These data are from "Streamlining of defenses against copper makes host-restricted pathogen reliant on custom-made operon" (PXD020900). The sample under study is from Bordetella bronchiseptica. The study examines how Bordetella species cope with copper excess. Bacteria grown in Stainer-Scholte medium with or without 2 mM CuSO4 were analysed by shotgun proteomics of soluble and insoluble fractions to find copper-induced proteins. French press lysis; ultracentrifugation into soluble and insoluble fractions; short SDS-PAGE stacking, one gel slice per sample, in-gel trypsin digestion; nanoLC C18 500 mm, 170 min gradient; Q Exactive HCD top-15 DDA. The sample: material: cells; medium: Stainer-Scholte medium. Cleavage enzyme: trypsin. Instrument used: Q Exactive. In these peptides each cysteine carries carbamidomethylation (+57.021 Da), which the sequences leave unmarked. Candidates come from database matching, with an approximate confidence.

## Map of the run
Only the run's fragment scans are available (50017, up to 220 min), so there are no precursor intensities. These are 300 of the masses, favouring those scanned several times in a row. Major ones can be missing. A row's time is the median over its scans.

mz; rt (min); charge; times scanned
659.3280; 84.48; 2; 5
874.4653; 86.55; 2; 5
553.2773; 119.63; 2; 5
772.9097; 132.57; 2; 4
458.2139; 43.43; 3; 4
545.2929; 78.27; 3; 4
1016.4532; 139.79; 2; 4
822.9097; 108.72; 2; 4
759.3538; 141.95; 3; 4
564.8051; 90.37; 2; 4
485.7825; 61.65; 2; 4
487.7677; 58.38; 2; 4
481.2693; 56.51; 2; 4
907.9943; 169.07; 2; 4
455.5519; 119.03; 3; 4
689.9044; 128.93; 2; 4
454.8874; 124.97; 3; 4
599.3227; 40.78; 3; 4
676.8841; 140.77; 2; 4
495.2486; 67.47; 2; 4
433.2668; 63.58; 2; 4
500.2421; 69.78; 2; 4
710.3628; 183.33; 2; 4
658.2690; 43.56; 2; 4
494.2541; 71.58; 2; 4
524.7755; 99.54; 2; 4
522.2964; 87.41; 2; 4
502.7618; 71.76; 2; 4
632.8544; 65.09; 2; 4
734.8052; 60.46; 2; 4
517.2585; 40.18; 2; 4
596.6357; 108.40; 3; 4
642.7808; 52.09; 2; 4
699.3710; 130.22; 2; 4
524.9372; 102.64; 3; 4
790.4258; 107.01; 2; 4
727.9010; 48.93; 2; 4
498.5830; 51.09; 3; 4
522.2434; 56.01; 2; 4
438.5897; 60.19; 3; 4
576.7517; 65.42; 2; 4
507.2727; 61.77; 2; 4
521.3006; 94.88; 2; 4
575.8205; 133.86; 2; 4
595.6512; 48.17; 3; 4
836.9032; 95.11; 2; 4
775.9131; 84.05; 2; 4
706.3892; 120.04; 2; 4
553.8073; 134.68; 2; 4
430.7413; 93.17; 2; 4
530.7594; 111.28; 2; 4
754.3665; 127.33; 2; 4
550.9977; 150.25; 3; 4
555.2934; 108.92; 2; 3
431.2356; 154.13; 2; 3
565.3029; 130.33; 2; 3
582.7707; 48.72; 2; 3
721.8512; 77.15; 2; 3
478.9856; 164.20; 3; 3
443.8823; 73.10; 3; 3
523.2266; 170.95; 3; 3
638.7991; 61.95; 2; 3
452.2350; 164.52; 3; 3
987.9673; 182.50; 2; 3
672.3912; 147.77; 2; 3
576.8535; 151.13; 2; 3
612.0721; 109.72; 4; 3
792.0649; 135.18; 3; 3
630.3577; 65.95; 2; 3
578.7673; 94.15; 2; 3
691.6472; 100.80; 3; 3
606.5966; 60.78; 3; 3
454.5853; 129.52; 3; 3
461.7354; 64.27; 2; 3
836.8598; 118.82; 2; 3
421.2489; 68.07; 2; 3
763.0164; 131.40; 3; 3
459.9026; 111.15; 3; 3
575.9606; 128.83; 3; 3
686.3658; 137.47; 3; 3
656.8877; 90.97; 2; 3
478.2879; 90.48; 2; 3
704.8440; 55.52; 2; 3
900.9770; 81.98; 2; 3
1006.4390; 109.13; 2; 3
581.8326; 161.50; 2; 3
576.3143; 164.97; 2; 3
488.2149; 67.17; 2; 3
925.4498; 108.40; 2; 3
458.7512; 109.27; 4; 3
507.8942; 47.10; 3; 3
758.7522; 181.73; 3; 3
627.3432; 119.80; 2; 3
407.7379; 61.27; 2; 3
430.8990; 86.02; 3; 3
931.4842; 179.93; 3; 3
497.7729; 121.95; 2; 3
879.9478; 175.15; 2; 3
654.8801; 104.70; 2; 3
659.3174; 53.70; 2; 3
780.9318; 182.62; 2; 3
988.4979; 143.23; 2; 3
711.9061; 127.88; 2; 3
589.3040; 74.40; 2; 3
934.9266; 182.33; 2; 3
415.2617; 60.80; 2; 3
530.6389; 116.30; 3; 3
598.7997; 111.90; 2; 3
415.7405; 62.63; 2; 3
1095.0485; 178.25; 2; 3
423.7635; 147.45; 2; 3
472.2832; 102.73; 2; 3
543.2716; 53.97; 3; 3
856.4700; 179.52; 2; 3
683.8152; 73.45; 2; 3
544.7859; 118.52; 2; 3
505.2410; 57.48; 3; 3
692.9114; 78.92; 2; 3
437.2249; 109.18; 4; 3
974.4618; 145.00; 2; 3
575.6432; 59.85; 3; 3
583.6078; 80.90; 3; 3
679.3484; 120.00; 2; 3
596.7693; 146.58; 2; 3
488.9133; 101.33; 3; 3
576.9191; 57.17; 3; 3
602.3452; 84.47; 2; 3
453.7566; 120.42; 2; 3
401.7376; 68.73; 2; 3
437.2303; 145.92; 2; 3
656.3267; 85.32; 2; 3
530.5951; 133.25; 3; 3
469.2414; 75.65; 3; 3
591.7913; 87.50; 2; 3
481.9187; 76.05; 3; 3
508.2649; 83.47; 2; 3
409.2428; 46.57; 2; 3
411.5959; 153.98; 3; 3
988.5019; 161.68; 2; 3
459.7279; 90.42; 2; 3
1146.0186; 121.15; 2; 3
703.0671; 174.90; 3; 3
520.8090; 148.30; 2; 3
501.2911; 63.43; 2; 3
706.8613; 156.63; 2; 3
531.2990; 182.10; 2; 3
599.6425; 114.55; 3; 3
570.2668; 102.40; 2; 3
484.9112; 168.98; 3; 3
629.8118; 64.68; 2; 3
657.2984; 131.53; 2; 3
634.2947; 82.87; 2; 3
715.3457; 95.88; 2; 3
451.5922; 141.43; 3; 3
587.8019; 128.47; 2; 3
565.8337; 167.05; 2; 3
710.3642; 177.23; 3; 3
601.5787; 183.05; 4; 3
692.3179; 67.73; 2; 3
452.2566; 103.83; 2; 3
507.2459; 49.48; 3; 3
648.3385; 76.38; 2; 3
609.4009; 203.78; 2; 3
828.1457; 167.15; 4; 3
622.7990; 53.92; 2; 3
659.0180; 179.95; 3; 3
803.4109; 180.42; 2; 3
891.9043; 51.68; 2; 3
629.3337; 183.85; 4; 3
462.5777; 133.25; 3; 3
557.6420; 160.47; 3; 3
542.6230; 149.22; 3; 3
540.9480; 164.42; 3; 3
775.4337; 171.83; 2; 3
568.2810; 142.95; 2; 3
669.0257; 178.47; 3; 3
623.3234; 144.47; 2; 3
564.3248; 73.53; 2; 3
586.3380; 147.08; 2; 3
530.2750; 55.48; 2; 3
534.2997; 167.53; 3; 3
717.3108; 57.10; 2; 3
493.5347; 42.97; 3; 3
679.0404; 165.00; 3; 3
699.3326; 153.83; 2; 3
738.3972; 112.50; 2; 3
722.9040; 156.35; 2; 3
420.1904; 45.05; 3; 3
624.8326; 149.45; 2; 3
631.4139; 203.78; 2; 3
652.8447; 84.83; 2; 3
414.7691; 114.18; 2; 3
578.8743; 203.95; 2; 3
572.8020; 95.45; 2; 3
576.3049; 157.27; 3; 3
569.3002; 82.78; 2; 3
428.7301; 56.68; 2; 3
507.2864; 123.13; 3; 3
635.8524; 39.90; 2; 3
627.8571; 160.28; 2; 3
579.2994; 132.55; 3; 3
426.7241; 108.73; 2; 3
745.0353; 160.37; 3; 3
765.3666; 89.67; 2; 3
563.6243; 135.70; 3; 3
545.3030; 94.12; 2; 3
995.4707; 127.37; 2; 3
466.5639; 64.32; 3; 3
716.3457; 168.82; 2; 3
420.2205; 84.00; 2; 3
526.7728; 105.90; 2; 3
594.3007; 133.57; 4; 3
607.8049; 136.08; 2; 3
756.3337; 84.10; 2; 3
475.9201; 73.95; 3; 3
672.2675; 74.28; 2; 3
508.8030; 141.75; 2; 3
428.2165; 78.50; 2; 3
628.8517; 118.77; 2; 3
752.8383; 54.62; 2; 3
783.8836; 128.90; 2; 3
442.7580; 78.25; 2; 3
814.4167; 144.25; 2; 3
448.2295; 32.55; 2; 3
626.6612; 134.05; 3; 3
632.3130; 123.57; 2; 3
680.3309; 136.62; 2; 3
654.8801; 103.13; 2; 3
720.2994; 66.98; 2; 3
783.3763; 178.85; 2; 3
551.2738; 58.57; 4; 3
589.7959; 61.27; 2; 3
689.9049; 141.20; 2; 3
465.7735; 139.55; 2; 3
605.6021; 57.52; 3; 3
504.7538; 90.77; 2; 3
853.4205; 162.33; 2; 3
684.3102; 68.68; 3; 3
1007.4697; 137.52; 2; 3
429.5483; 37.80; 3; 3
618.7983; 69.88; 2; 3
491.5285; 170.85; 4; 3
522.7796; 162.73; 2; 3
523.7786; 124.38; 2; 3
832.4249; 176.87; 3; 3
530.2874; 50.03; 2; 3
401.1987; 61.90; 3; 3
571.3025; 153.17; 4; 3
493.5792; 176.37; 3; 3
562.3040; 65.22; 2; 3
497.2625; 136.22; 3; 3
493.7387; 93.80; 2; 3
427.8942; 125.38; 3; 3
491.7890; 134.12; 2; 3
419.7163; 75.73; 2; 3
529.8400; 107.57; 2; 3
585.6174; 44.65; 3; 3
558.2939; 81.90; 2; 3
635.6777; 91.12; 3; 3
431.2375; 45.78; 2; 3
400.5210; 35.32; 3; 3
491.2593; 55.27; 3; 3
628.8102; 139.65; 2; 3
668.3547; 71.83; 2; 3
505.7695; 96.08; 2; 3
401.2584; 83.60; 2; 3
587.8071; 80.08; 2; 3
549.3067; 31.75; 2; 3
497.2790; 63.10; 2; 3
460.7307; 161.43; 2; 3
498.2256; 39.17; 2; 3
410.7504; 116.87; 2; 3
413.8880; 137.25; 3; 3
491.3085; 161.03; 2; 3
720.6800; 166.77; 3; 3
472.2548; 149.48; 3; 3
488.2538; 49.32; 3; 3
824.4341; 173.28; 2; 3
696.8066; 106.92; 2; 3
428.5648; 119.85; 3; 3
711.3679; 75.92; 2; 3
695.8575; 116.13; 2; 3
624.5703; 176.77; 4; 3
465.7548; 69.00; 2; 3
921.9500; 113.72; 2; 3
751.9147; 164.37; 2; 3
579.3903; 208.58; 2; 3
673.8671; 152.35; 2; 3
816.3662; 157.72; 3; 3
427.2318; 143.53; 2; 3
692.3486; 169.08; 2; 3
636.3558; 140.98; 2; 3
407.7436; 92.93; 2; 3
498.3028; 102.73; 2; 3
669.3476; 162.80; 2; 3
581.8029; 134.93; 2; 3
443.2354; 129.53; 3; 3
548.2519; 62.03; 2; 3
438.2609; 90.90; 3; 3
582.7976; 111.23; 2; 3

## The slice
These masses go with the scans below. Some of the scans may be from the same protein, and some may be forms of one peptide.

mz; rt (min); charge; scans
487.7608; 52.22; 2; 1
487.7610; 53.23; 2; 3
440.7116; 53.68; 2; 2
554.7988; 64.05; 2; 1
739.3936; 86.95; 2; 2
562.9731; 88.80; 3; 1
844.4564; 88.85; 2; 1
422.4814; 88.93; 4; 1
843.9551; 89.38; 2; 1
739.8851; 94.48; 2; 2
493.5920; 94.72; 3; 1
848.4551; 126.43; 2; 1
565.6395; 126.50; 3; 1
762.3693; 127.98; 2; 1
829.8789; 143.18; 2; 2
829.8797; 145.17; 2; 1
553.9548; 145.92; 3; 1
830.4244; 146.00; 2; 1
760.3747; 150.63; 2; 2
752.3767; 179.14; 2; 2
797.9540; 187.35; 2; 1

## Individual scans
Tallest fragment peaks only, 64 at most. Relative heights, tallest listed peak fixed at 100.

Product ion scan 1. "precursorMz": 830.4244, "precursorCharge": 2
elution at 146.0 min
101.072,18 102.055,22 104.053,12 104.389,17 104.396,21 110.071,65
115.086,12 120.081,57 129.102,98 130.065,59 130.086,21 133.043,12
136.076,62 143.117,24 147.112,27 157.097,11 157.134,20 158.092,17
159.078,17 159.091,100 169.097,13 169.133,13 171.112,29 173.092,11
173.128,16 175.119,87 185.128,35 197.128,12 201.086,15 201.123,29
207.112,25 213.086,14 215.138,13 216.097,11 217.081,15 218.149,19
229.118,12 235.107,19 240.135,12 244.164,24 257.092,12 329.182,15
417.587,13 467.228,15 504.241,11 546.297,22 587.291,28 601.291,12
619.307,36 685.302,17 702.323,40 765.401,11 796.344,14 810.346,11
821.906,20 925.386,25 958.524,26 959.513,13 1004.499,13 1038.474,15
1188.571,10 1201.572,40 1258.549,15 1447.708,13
Proposed peptide: RAMLDDLGLENTGVR - probable
Protein: Glutathione-disulfide reductase (L490_2228, A0ABR4RF86)
Assigned peaks:
ion	m/z
immonium E	102.055
immonium M	104.053
y(1)-NH3	158.092
y(1)	175.119
y(5)	546.297
b(5)	587.291
b(6)-NH3	685.302
b(6)	702.323
precursor-NH3(2+)	821.906
y(9)	958.524
y(11)	1188.571

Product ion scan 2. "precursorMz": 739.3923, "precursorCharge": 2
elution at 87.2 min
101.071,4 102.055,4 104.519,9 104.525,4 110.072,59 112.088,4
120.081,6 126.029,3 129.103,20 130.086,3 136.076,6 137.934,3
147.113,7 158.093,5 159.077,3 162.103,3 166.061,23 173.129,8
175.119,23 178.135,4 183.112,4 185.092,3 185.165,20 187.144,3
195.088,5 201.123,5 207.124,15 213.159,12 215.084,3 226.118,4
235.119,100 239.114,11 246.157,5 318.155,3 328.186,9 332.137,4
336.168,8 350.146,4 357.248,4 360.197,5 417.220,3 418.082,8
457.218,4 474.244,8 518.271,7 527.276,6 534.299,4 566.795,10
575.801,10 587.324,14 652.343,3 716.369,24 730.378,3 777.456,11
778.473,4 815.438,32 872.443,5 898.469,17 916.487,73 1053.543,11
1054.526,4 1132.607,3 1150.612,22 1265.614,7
Proposed peptide: IVDPHTVEINGQR - secure
Protein: Glutathione-disulfide reductase (L490_2228, A0ABR4RF86)
Assigned peaks:
ion	m/z
immonium Q	101.071
immonium E	102.055
immonium H	110.072
immonium R-NH3	112.088
y(1)-NH3	158.093
internal TV-CO	173.129
y(1)	175.119
internal TV-H2O	183.112
a(2)	185.165
internal TV	201.123
internal PH-CO	207.124
b(2)	213.159
internal PH	235.119
internal HT	239.114
internal PHT-H2O	318.155
b(3)	328.186
internal PHT	336.168
internal DPH	350.146
y(3)	360.197
y(4)-NH3	457.218
y(4)	474.244
y(9)-H2O(2+)	518.271
y(9)(2+)	527.276
y(10)-H2O(2+)	566.795
y(10)(2+)	575.801
y(5)	587.324
b(12)(2+)	652.343
y(6)	716.369
precursor-H2O(2+)	730.378
y(7)	815.438
y(8)-H2O	898.469
y(8)	916.487
y(9)	1053.543
y(10)	1150.612
y(11)	1265.614

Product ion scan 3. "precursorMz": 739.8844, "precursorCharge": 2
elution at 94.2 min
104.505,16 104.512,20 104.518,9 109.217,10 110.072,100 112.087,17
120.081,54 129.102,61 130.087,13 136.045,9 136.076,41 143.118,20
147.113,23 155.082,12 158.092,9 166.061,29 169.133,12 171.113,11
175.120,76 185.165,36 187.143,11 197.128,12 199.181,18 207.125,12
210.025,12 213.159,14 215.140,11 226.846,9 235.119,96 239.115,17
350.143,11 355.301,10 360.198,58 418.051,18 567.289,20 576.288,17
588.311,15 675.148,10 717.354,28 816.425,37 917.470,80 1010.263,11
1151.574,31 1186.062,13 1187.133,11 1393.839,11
Against scan 2, the neutral mass is about 0.98 Da heavier. Shared peaks include scan 2's b(2), y(1) and y(3). Shifted by that mass: scan 2's y(5) to 588.311, y(6) to 717.354, y(7) to 816.425, y(8) to 917.470, y(10) to 1151.574.
Proposed peptide: IVDPHTVEIN[Deamidated]GQR - secure
Protein: Glutathione-disulfide reductase (L490_2228, A0ABR4RF86)
Assigned peaks:
ion	m/z
immonium H	110.072
immonium R-NH3	112.087
y(1)-NH3	158.092
y(1)	175.120
a(2)	185.165
internal PH-CO	207.125
b(2)	213.159
internal PH	235.119
internal HT	239.115
y(3)	360.198
y(10)-H2O(2+)	567.289
y(10)(2+)	576.288
y(5)	588.311
y(6)	717.354
y(7)	816.425
y(8)	917.470
y(10)	1151.574

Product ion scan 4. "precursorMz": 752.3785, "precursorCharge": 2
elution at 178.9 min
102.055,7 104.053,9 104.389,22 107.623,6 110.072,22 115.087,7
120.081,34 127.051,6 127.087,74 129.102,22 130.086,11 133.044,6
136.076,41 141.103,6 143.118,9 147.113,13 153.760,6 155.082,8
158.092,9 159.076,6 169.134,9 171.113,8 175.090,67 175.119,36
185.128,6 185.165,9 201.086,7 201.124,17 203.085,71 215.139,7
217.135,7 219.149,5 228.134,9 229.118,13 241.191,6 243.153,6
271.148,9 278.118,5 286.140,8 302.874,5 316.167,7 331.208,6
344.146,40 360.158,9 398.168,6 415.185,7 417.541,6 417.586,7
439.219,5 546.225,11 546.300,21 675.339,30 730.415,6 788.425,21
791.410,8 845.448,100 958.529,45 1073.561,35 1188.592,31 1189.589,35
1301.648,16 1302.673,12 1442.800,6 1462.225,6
Against scan 1, this peptide measures about 156.09 Da lighter. Recurring here: that scan's y(1), y(5), y(9) and y(11). Shifted by that mass: scan 1's b(6) to 546.225 (b(5) here).
Proposed peptide: AMLDDLGLENTGVR - secure
Protein: Glutathione-disulfide reductase (L490_2228, A0ABR4RF86)
Assigned peaks:
ion	m/z
immonium E	102.055
immonium M	104.053
internal LG-CO	143.118
y(1)-NH3	158.092
internal TG	159.076
internal LG	171.113
a(2)	175.090
y(1)	175.119
internal LD-CO	201.124
b(2)	203.085
internal LD	229.118
internal DLG	286.140
b(3)	316.167
y(3)	331.208
internal LDD	344.146
internal MLD	360.158
b(5)	546.225
y(5)	546.300
y(6)	675.339
y(7)	788.425
y(8)	845.448
y(9)	958.529
y(10)	1073.561
y(11)	1188.592
y(11) iso1	1189.589

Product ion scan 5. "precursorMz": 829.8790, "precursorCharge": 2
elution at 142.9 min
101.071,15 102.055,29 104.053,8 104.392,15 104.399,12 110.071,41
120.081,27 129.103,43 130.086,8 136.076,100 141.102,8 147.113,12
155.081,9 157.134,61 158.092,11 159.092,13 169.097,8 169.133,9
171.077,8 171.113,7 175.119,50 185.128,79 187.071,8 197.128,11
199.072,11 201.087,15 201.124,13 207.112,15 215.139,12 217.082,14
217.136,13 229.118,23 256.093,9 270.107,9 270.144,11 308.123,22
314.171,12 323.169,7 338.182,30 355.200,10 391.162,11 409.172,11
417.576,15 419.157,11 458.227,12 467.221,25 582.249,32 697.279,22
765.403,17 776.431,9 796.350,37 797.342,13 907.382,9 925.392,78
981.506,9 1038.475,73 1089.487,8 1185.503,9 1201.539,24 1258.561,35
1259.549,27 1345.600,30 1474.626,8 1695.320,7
Proposed peptide: LAESGYIEVDDEYR - secure
Protein: Glutathione-disulfide reductase (L490_2228, A0ABR4RF86)
Assigned peaks:
ion	m/z
immonium E	102.055
immonium Y	136.076
a(2)	157.134
y(1)-NH3	158.092
y(1)	175.119
b(2)	185.128
internal ES-H2O	199.072
internal AE	201.087
internal EV-CO	201.124
internal ES	217.082
internal EV	229.118
internal SGY	308.123
b(3)	314.171
y(2)	338.182
b(5)	458.227
y(3)	467.221
y(4)	582.249
y(5)	697.279
y(6)	796.350
y(7)-H2O	907.382
y(7)	925.392
y(8)	1038.475
y(9)	1201.539
y(10)	1258.561
y(11)	1345.600
y(12)	1474.626

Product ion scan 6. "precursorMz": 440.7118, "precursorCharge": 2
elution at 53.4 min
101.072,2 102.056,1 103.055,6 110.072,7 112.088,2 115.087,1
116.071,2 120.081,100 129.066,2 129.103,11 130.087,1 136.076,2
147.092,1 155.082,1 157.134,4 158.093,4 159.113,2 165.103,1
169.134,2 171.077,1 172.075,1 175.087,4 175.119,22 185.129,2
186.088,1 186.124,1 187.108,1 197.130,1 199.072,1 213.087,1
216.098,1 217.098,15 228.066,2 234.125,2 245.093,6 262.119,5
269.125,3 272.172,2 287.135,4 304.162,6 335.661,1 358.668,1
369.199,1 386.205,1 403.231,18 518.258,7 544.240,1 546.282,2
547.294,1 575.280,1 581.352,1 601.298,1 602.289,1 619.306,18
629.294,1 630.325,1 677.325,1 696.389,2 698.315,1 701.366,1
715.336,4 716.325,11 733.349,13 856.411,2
Proposed peptide: FNTDVER - secure
Protein: Glutathione-disulfide reductase (L490_2228, A0ABR4RF86)
Assigned peaks:
ion	m/z
immonium E	102.056
immonium R-NH3	112.088
immonium F	120.081
y(1)-NH3	158.093
y(1)	175.119
internal NT	216.098
a(2)	234.125
b(2)-NH3	245.093
b(2)	262.119
y(2)-NH3	287.135
y(2)	304.162
y(6)-NH3(2+)	358.668
y(3)-NH3	386.205
y(3)	403.231
y(4)	518.258
y(5)-H2O	601.298
y(5)	619.306
y(6)-H2O	715.336
y(6)-NH3	716.325
y(6)	733.349

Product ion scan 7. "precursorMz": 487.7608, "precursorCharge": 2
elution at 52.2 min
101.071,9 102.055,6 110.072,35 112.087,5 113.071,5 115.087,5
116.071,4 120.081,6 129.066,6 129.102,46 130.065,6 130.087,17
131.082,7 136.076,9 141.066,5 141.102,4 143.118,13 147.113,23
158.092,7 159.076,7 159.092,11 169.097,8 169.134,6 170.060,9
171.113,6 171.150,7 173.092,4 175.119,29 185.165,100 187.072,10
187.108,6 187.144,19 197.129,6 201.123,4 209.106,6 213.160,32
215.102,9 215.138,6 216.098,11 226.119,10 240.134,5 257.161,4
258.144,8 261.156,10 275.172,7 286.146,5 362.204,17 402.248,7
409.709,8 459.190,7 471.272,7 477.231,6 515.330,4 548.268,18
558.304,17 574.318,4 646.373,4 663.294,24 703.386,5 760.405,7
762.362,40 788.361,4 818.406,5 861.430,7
Proposed peptide: LVVDADSQK - secure
Protein: Glutathione-disulfide reductase (L490_2228, A0ABR4RF86)
Assigned peaks:
ion	m/z
immonium Q	101.071
y(1)-H2O	129.102
y(1)-NH3	130.087
y(1)	147.113
a(2)	185.165
b(2)	213.160
y(2)-H2O	257.161
y(2)-NH3	258.144
y(2)	275.172
y(3)	362.204
y(4)	477.231
y(5)	548.268
y(6)	663.294
y(7)	762.362
y(8)	861.430

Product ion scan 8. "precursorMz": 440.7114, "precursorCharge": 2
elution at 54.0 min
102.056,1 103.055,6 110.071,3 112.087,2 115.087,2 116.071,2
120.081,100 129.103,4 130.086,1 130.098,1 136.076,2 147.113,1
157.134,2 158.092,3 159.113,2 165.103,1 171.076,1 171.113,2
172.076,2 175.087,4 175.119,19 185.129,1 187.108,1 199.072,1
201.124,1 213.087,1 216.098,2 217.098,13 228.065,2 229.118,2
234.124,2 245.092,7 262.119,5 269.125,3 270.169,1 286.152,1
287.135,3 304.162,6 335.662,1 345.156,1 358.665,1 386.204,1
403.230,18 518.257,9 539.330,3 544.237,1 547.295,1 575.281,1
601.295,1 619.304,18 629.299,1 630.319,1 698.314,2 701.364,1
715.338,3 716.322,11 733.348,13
Same precursor as scan 6. The peaks in common include that scan's b(2), y(1), y(2), y(3), y(4), y(5) and y(6).
Proposed peptide: FNTDVER - secure
Protein: Glutathione-disulfide reductase (L490_2228, A0ABR4RF86)
Assigned peaks:
ion	m/z
immonium E	102.056
immonium R-NH3	112.087
immonium F	120.081
y(1)-NH3	158.092
y(1)	175.119
internal VE-CO	201.124
internal NT	216.098
internal VE	229.118
a(2)	234.124
b(2)-NH3	245.092
b(2)	262.119
y(2)-H2O	286.152
y(2)-NH3	287.135
y(2)	304.162
b(3)-H2O	345.156
y(6)-NH3(2+)	358.665
y(3)-NH3	386.204
y(3)	403.230
y(4)	518.257
y(5)-H2O	601.295
y(5)	619.304
y(6)-H2O	715.338
y(6)-NH3	716.322
y(6)	733.348

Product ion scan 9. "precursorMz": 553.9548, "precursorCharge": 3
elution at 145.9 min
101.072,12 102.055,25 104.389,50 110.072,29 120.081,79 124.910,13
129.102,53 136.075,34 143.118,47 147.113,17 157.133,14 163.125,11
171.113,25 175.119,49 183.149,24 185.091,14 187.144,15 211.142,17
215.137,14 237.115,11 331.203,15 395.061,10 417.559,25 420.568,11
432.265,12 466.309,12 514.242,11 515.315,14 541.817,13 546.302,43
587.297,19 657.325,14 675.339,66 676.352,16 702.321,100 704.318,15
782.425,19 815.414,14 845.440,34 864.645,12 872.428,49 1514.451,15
The same neutral mass as scan 1, in a different charge state and at about the same time. Recurring here: that scan's b(5), b(6), y(1) and y(5).
Proposed peptide: RAMLDDLGLENTGVR - secure
Protein: Glutathione-disulfide reductase (L490_2228, A0ABR4RF86)
Assigned peaks:
ion	m/z
immonium E	102.055
y(1)	175.119
y(3)	331.203
y(5)	546.302
b(5)	587.297
y(6)-H2O	657.325
y(6)	675.339
b(6)	702.321
b(7)	815.414
y(8)	845.440
b(8)	872.428

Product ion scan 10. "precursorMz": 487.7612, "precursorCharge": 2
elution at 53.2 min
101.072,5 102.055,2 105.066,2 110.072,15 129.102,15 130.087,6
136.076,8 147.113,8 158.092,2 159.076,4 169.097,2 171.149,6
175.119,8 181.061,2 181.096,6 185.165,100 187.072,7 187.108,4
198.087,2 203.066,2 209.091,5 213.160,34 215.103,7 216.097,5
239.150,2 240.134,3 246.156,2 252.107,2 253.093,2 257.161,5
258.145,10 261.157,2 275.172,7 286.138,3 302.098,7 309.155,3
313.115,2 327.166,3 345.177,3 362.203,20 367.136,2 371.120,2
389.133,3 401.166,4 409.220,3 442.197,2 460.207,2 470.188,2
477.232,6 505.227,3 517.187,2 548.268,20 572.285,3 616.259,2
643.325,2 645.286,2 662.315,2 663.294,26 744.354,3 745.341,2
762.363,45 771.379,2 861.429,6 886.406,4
The same precursor as scan 7. Shared peaks include that scan's y(1), y(2), y(3), y(4), y(5), y(6), y(7) and y(8).
Proposed peptide: LVVDADSQK - secure
Protein: Glutathione-disulfide reductase (L490_2228, A0ABR4RF86)
Assigned peaks:
ion	m/z
immonium Q	101.072
y(1)-H2O	129.102
y(1)-NH3	130.087
y(1)	147.113
internal DA-CO	159.076
a(2)	185.165
internal DA	187.072
internal VD-CO	187.108
internal SQ-H2O	198.087
internal DS	203.066
b(2)	213.160
internal VD	215.103
internal SQ	216.097
y(2)-H2O	257.161
y(2)-NH3	258.145
y(2)	275.172
internal VDA	286.138
internal DAD	302.098
y(3)-NH3	345.177
y(3)	362.203
internal DADS	389.133
internal VDAD	401.166
y(4)-NH3	460.207
y(4)	477.232
y(5)	548.268
y(6)-H2O	645.286
y(6)	663.294
y(7)-H2O	744.354
y(7)-NH3	745.341
y(7)	762.363
y(8)	861.429

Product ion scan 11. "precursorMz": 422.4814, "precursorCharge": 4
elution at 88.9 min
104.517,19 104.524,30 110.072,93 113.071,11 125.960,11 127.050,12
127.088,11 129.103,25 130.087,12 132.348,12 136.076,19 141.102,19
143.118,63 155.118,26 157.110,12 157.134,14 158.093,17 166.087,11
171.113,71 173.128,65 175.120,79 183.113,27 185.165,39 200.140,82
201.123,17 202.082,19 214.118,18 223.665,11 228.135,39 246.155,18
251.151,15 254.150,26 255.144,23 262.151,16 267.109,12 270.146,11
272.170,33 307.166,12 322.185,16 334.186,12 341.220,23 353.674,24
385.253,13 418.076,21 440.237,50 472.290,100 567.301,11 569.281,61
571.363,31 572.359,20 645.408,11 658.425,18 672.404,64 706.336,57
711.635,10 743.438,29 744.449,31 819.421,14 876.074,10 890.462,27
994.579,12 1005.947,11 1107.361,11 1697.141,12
Proposed peptide: NLLVNSGVALHEGHAR - secure
Protein: Glutathione-disulfide reductase (L490_2228, A0ABR4RF86)
Assigned peaks:
ion	m/z
immonium H	110.072
y(1)-H2O	157.110
y(1)-NH3	158.093
y(1)	175.120
a(2)	200.140
b(2)	228.135
y(2)	246.155
b(3)	341.220
y(6)(2+)	353.674
y(4)	440.237
y(11)(2+)	567.301
y(5)	569.281
y(6)	706.336
y(7)	819.421
y(8)	890.462

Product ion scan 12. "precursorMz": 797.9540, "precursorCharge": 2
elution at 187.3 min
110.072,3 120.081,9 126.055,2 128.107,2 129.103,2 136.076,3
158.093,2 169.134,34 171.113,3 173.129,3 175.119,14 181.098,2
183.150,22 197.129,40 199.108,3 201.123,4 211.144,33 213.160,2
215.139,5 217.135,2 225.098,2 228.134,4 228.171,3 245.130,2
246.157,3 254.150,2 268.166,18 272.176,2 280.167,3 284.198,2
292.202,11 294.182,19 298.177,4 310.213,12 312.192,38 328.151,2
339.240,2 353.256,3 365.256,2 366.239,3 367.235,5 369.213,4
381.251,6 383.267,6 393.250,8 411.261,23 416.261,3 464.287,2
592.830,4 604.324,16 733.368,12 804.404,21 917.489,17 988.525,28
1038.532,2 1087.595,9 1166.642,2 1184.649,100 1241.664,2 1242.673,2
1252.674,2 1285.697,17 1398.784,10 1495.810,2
Proposed peptide: VPLTPVALAEGMAVAR - secure
Protein: Glutathione-disulfide reductase (L490_2228, A0ABR4RF86)
Assigned peaks:
ion	m/z
y(1)-NH3	158.093
a(2)	169.134
internal VA	171.113
y(1)	175.119
internal TP-H2O	181.098
internal PL-CO	183.150
b(2)	197.129
internal TP	199.108
internal PL	211.144
internal LT	215.139
y(2)	246.157
internal PVA	268.166
internal TPV-H2O	280.167
internal VAL	284.198
b(3)-H2O	292.202
internal PLT-H2O	294.182
internal TPV	298.177
b(3)	310.213
internal PLT	312.192
internal TPVA	369.213
internal PVAL	381.251
a(4)	383.267
b(4)-H2O	393.250
b(4)	411.261
y(4)	416.261
y(12)(2+)	592.830
y(6)	604.324
y(7)	733.368
y(8)	804.404
y(9)	917.489
y(10)	988.525
y(11)	1087.595
y(12)-H2O	1166.642
y(12)	1184.649
y(13)	1285.697
y(14)	1398.784

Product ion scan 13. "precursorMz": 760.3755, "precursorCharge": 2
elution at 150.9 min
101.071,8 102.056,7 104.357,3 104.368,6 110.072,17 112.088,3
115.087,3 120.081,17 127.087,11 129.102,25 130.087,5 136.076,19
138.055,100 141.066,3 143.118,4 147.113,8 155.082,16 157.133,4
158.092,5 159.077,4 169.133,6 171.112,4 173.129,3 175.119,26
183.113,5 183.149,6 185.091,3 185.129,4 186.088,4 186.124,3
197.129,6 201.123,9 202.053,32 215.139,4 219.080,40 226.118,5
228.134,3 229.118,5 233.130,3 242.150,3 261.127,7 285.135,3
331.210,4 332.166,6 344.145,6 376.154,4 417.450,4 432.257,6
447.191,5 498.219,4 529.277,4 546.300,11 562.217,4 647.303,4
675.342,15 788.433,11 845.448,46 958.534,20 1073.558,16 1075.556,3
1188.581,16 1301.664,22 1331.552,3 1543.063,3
Against scan 4, this peptide measures about 15.99 Da heavier. Recurring here: that scan's y(3), y(5), y(6), y(7), y(8), y(9), y(10) and y(11). Shifted by that mass: scan 4's b(2) to 219.080, b(3) to 332.166, b(5) to 562.217.
Proposed peptide: AM[Oxidation]LDDLGLENTGVR - secure
Protein: Glutathione-disulfide reductase (L490_2228, A0ABR4RF86)
Assigned peaks:
ion	m/z
immonium E	102.056
immonium R-NH3	112.088
b(2)-CH4SO	155.082
y(1)-NH3	158.092
y(1)	175.119
b(2)	219.080
y(3)	331.210
b(3)	332.166
internal LDD	344.145
internal M[Oxidation]LD	376.154
y(4)	432.257
b(4)	447.191
b(5)-CH4SO	498.219
y(5)-NH3	529.277
y(5)	546.300
b(5)	562.217
y(6)	675.342
y(7)	788.433
y(8)	845.448
y(9)	958.534
y(10)	1073.558
y(11)	1188.581
y(12)	1301.664

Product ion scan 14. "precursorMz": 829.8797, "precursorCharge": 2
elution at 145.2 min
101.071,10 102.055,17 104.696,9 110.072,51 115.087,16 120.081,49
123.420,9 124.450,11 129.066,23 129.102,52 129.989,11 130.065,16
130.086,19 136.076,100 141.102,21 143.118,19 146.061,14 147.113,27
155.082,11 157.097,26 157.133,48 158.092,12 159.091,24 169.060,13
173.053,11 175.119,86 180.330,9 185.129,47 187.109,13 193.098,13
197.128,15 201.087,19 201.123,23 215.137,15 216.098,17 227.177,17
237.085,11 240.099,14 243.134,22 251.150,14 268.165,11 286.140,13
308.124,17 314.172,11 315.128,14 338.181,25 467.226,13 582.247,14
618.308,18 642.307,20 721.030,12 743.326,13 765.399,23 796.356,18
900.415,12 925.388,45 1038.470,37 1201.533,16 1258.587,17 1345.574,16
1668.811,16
The same precursor as scan 5, but 2 min later. Shared peaks include that scan's y(2), y(3), y(4), y(6), y(7), y(8), y(9) and y(11).
Proposed peptide: LAESGYIEVDDEYR - secure
Protein: Glutathione-disulfide reductase (L490_2228, A0ABR4RF86)
Assigned peaks:
ion	m/z
immonium E	102.055
immonium Y	136.076
a(2)	157.133
y(1)-NH3	158.092
y(1)	175.119
b(2)	185.129
internal SGY	308.124
b(3)	314.172
y(2)	338.181
y(3)	467.226
y(4)	582.247
y(6)	796.356
y(7)	925.388
y(8)	1038.470
y(9)	1201.533
y(11)	1345.574

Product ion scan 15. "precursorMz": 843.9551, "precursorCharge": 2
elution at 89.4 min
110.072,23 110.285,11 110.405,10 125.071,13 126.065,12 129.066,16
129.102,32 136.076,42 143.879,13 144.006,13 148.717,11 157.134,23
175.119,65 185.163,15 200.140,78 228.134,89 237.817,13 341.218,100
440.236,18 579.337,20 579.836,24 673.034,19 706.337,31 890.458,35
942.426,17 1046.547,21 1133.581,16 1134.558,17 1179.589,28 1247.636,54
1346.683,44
Same neutral mass as scan 11, in a different charge state and at about the same time. The peaks in common include scan 11's b(2), b(3), y(1), y(4), y(6) and y(8).
Proposed peptide: NLLVNSGVALHEGHAR - secure
Protein: Glutathione-disulfide reductase (L490_2228, A0ABR4RF86)
Assigned peaks:
ion	m/z
immonium H	110.072
y(1)	175.119
a(2)	200.140
b(2)	228.134
b(3)	341.218
y(4)	440.236
y(6)	706.337
y(8)	890.458
y(10)	1046.547
y(11)	1133.581
y(13)	1346.683

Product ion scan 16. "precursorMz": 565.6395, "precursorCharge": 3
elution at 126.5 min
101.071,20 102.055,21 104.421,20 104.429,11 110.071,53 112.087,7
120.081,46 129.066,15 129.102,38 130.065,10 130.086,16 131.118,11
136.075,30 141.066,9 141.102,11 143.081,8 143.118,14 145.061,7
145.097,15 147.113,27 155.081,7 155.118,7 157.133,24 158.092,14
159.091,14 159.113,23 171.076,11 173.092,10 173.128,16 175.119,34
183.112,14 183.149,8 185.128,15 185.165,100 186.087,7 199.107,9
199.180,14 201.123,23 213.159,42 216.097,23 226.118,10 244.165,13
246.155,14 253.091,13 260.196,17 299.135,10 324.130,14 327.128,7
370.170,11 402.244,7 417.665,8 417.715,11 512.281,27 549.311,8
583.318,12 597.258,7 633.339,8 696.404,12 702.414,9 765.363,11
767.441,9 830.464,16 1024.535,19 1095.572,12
Proposed peptide: VLATNTAGAEALAHDIK - secure
Protein: SCO1/SenC (L490_4643, A0ABR4RJY9)
Assigned peaks:
ion	m/z
immonium E	102.055
immonium H	110.071
y(1)-H2O	129.102
y(1)-NH3	130.086
y(1)	147.113
a(2)	185.165
b(2)	213.159
y(2)	260.196
internal AHD	324.130
y(4)	512.281
y(5)	583.318
y(6)	696.404
y(7)	767.441
y(10)	1024.535
y(11)	1095.572

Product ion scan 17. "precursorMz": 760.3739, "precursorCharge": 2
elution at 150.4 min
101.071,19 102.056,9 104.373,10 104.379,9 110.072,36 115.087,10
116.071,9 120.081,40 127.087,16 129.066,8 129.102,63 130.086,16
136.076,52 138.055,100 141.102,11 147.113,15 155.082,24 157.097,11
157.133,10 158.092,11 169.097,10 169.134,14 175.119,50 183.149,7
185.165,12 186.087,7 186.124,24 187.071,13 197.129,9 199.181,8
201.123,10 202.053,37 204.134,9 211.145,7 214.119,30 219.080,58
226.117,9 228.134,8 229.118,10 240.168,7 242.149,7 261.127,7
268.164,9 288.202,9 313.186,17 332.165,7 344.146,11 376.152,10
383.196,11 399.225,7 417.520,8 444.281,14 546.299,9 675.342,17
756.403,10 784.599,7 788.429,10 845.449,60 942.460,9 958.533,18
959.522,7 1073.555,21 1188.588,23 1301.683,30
The same precursor as scan 13. Shared peaks include that scan's y(5), y(6), y(7), y(8), y(9), y(10), y(11) and y(12).
Proposed peptide: AM[Oxidation]LDDLGLENTGVR - secure
Protein: Glutathione-disulfide reductase (L490_2228, A0ABR4RF86)
Assigned peaks:
ion	m/z
immonium E	102.056
b(2)-CH4SO	155.082
y(1)-NH3	158.092
y(1)	175.119
b(2)	219.080
b(3)-CH4SO	268.164
b(3)	332.165
internal LDD	344.146
internal M[Oxidation]LD	376.152
b(4)-CH4SO	383.196
internal DLGL	399.225
y(5)	546.299
y(6)	675.342
y(7)	788.429
y(8)	845.449
y(9)	958.533
y(10)	1073.555
y(11)	1188.588
y(12)	1301.683

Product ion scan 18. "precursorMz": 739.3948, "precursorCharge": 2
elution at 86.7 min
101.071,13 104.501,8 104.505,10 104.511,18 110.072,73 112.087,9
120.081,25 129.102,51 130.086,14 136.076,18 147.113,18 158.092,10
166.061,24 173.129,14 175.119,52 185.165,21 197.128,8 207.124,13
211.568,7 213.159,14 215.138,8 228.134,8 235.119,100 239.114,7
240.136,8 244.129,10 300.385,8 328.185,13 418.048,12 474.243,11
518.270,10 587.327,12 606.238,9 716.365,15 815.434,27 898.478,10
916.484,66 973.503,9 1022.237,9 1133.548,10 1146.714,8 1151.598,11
Same precursor as scan 2. Shared peaks include scan 2's b(2), b(3), y(1), y(4), y(5), y(6), y(7) and y(8).
Proposed peptide: IVDPHTVEINGQR - secure
Protein: Glutathione-disulfide reductase (L490_2228, A0ABR4RF86)
Assigned peaks:
ion	m/z
immonium Q	101.071
immonium H	110.072
immonium R-NH3	112.087
y(1)-NH3	158.092
y(1)	175.119
a(2)	185.165
internal PH-CO	207.124
b(2)	213.159
internal IN	228.134
internal PH	235.119
internal HT	239.114
b(3)	328.185
y(4)	474.243
y(9)-H2O(2+)	518.270
y(5)	587.327
y(6)	716.365
y(7)	815.434
y(8)-H2O	898.478
y(8)	916.484
y(10)-NH3	1133.548

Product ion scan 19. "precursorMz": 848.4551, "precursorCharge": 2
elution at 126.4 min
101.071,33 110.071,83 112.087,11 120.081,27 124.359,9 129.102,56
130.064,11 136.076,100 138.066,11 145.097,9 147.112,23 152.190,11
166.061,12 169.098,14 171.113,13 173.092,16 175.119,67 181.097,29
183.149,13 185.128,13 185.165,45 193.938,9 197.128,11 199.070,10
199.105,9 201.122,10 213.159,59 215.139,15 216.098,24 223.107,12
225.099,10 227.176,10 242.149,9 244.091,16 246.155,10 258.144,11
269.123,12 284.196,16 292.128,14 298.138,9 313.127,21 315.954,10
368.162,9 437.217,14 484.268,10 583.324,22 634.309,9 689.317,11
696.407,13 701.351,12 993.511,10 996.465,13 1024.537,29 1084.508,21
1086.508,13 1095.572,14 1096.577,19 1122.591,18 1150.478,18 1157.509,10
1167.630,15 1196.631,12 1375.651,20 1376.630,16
Proposed peptide: VLATNTAGAEALAHDIK as its M+1 isotope - probable; VLATN[Deamidated]TAGAEALAHDIK - outside chance
Protein: SCO1/SenC (L490_4643, A0ABR4RJY9)
Assigned peaks (top candidate):
ion	m/z
immonium H	110.071
y(1)-H2O	129.102
y(1)	147.112
a(2)	185.165
b(2)	213.159
b(3)	284.196
internal LAHD	437.217
y(9)(2+)	484.268
y(5)	583.324
y(6)	696.407
y(10)	1024.537
y(11)	1095.572
y(11) iso1	1096.577
y(12)	1196.631

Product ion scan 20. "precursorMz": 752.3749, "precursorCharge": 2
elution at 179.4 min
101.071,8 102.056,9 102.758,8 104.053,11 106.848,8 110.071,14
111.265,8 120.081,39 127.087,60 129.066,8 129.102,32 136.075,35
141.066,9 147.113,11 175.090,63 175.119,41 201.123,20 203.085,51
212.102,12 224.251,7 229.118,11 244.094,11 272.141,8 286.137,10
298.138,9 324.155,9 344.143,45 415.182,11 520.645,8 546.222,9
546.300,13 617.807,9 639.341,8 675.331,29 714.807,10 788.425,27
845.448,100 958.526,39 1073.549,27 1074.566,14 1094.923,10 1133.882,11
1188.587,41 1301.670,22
The same precursor as scan 4. Recurring here: scan 4's b(5), y(1), y(5), y(7), y(8), y(9), y(10) and y(11).
Proposed peptide: AMLDDLGLENTGVR - secure
Protein: Glutathione-disulfide reductase (L490_2228, A0ABR4RF86)
Assigned peaks:
ion	m/z
immonium E	102.056
immonium M	104.053
a(2)	175.090
y(1)	175.119
internal LD-CO	201.123
b(2)	203.085
internal LD	229.118
internal EN	244.094
internal LDD	344.143
b(5)	546.222
y(5)	546.300
y(7)	788.425
y(8)	845.448
y(9)	958.526
y(10)	1073.549
y(11)	1188.587
y(12)	1301.670

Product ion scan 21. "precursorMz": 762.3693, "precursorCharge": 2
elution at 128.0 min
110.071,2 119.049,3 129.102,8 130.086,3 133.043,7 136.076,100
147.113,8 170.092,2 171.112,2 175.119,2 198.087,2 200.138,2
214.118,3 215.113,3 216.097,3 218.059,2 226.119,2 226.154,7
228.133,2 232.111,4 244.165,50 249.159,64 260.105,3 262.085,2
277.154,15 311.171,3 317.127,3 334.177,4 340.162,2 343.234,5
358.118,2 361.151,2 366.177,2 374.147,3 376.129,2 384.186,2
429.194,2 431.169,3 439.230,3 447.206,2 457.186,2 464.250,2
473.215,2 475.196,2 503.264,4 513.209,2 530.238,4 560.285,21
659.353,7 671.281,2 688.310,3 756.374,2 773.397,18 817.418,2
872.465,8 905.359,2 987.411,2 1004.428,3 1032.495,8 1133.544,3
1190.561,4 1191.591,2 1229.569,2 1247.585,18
Proposed peptide: YLGGTCVNVGCVPK - secure
Protein: Glutathione-disulfide reductase (L490_2228, A0ABR4RF86)
Assigned peaks:
ion	m/z
y(1)-H2O	129.102
y(1)-NH3	130.086
immonium C(cam)	133.043
immonium Y	136.076
y(1)	147.113
internal LG	171.112
internal GGT-H2O	198.087
internal VN	214.118
internal GGT	216.097
internal GC	218.059
y(2)-H2O	226.154
internal LGG	228.133
internal CV-CO	232.111
y(2)	244.165
a(2)	249.159
internal CV	260.105
internal TC	262.085
b(2)	277.154
internal VGC	317.127
b(3)	334.177
y(3)	343.234
internal TCV	361.151
internal CVN	374.147
internal GGTC	376.129
internal NVGC	431.169
internal CVNV	473.215
internal TCVN	475.196
y(4)	503.264
y(5)	560.285
y(6)	659.353
y(7)-NH3	756.374
y(7)	773.397
y(8)	872.465
y(9)	1032.495
y(10)	1133.544
y(11)	1190.561
y(12)-H2O	1229.569
y(12)	1247.585

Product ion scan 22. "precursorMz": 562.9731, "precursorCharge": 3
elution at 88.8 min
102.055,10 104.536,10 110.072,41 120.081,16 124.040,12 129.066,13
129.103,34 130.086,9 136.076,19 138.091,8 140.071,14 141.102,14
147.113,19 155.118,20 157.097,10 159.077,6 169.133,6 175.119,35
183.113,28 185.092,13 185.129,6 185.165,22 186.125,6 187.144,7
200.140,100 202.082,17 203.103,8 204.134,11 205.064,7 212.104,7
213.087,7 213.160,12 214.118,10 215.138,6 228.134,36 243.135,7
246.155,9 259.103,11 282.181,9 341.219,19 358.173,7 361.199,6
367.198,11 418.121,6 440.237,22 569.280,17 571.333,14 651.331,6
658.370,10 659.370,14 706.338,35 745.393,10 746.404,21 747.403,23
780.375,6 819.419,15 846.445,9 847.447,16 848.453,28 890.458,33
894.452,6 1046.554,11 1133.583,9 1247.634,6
The same neutral mass as scan 11, in a different charge state and at about the same time. The peaks in common include that scan's b(3), y(1), y(2), y(4), y(5), y(6), y(7) and y(8).
Proposed peptide: NLLVNSGVALHEGHAR - secure
Protein: Glutathione-disulfide reductase (L490_2228, A0ABR4RF86)
Assigned peaks:
ion	m/z
immonium E	102.055
immonium H	110.072
y(1)	175.119
a(2)	200.140
b(2)	228.134
y(2)	246.155
internal NSG	259.103
b(3)	341.219
internal VNSG	358.173
y(4)	440.237
y(5)	569.280
y(6)	706.338
y(7)	819.419
y(8)	890.458
y(10)	1046.554
y(11)	1133.583
y(12)	1247.634

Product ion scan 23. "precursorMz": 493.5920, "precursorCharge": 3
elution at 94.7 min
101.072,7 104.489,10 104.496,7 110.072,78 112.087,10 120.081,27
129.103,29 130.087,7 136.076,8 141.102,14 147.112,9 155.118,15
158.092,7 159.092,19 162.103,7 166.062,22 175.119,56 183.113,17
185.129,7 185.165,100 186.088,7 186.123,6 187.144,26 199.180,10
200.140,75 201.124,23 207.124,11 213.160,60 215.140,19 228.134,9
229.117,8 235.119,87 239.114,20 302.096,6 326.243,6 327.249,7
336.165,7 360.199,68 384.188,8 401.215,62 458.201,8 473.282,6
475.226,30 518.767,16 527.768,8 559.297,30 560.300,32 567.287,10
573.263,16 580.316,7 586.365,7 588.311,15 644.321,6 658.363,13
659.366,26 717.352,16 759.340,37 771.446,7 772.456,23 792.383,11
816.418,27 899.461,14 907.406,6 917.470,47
Same neutral mass as scan 3, at another charge. The peaks in common include scan 3's b(2), y(1), y(3), y(5), y(6), y(7) and y(8).
Proposed peptide: IVDPHTVEIN[Deamidated]GQR - secure
Protein: Glutathione-disulfide reductase (L490_2228, A0ABR4RF86)
Assigned peaks:
ion	m/z
immonium Q	101.072
immonium H	110.072
immonium R-NH3	112.087
y(1)-NH3	158.092
y(1)	175.119
internal TV-H2O	183.113
a(2)	185.165
internal GQ	186.088
internal TV	201.124
internal PH-CO	207.124
b(2)	213.160
internal VE	229.117
internal PH	235.119
internal HT	239.114
internal PHT	336.165
y(3)	360.199
y(4)-NH3	458.201
y(4)	475.226
y(9)-H2O(2+)	518.767
y(9)(2+)	527.768
y(10)-H2O(2+)	567.287
y(5)	588.311
b(12)-NH3(2+)	644.321
y(6)	717.352
y(7)	816.418
y(8)-H2O	899.461
y(8)	917.470

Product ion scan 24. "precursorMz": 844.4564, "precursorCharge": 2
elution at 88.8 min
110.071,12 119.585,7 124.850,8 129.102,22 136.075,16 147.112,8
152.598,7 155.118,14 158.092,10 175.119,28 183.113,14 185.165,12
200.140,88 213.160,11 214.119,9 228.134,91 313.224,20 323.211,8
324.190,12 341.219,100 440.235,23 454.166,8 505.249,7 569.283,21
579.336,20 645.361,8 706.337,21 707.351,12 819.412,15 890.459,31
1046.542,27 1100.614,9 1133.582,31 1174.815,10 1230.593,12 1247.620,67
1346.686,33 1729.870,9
Proposed peptide: NLLVNSGVALHEGHAR as its M+1 isotope - secure
Protein: Glutathione-disulfide reductase (L490_2228, A0ABR4RF86)
Assigned peaks:
ion	m/z
immonium H	110.071
y(1)-NH3	158.092
y(1)	175.119
internal LV-CO	185.165
a(2)	200.140
internal LV	213.160
internal VN	214.119
b(2)	228.134
a(3)	313.224
b(3)-H2O	323.211
b(3)-NH3	324.190
b(3)	341.219
y(4)	440.235
y(5)	569.283
y(6)	706.337
y(7)	819.412
y(8)	890.459
y(10)	1046.542
b(11)-H2O	1100.614
y(11)	1133.582
y(12)-NH3	1230.593
y(12)	1247.620
y(13)	1346.686

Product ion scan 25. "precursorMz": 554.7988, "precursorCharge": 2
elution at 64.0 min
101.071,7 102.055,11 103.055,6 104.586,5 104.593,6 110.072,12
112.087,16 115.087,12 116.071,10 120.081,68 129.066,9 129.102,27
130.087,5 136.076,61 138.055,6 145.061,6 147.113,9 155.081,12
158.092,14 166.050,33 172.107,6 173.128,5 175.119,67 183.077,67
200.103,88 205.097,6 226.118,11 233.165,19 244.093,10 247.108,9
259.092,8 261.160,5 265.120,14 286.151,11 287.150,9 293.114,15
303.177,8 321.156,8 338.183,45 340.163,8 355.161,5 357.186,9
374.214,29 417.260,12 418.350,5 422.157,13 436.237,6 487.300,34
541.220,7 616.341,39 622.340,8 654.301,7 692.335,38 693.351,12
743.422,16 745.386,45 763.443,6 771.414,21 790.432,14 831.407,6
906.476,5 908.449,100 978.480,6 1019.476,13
Proposed peptide: LFRPQEYR - secure
Protein: Glutathione-disulfide reductase (L490_2228, A0ABR4RF86)
Assigned peaks:
ion	m/z
immonium Q	101.071
immonium E	102.055
immonium R-NH3	112.087
immonium F	120.081
immonium Y	136.076
y(1)-NH3	158.092
y(1)	175.119
a(2)	233.165
b(2)	261.160
y(2)-NH3	321.156
y(2)	338.183
internal PQE	355.161
b(3)	417.260
y(5)	692.335
a(6)	743.422
b(6)	771.414
y(6)-NH3	831.407
y(7)-NH3	978.480

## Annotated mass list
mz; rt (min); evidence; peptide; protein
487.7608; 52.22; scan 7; LVVDADSQK; Glutathione-disulfide reductase (A0ABR4RF86)
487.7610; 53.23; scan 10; LVVDADSQK; Glutathione-disulfide reductase (A0ABR4RF86)
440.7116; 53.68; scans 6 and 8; FNTDVER; Glutathione-disulfide reductase (A0ABR4RF86)
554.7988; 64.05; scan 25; LFRPQEYR; Glutathione-disulfide reductase (A0ABR4RF86)
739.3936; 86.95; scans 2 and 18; IVDPHTVEINGQR; Glutathione-disulfide reductase (A0ABR4RF86)
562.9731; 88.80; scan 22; NLLVNSGVALHEGHAR; Glutathione-disulfide reductase (A0ABR4RF86)
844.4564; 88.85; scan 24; NLLVNSGVALHEGHAR as its M+1 isotope; Glutathione-disulfide reductase (A0ABR4RF86)
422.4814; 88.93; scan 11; NLLVNSGVALHEGHAR; Glutathione-disulfide reductase (A0ABR4RF86)
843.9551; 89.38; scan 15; NLLVNSGVALHEGHAR; Glutathione-disulfide reductase (A0ABR4RF86)
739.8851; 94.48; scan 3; IVDPHTVEIN[Deamidated]GQR; Glutathione-disulfide reductase (A0ABR4RF86)
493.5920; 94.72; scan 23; IVDPHTVEIN[Deamidated]GQR; Glutathione-disulfide reductase (A0ABR4RF86)
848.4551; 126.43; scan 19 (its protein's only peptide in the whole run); VLATNTAGAEALAHDIK as its M+1 isotope; SCO1/SenC (A0ABR4RJY9) (rests on one peptide)
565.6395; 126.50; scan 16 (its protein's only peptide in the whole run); VLATNTAGAEALAHDIK; SCO1/SenC (A0ABR4RJY9) (rests on one peptide)
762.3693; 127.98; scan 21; YLGGTCVNVGCVPK; Glutathione-disulfide reductase (A0ABR4RF86)
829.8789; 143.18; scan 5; LAESGYIEVDDEYR; Glutathione-disulfide reductase (A0ABR4RF86)
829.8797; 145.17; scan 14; LAESGYIEVDDEYR; Glutathione-disulfide reductase (A0ABR4RF86)
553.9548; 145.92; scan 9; RAMLDDLGLENTGVR; Glutathione-disulfide reductase (A0ABR4RF86)
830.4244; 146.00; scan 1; RAMLDDLGLENTGVR; Glutathione-disulfide reductase (A0ABR4RF86)
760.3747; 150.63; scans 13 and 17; AM[Oxidation]LDDLGLENTGVR; Glutathione-disulfide reductase (A0ABR4RF86)
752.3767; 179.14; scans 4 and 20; AMLDDLGLENTGVR; Glutathione-disulfide reductase (A0ABR4RF86)
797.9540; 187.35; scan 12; VPLTPVALAEGMAVAR; Glutathione-disulfide reductase (A0ABR4RF86)

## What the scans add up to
- Scans 1, 2, 3, 4, 5, 6, 7, 8, 9, 10, 11, 12, 13, 14, 15, 17, 18, 20, 21, 22, 23, 24 and 25: 10 peptides of Glutathione-disulfide reductase (L490_2228, A0ABR4RF86). These scans cover residues 37-50, 100-128, 226-232, 263-291, 307-322, 324-331 and 390-398 of its 450 residues.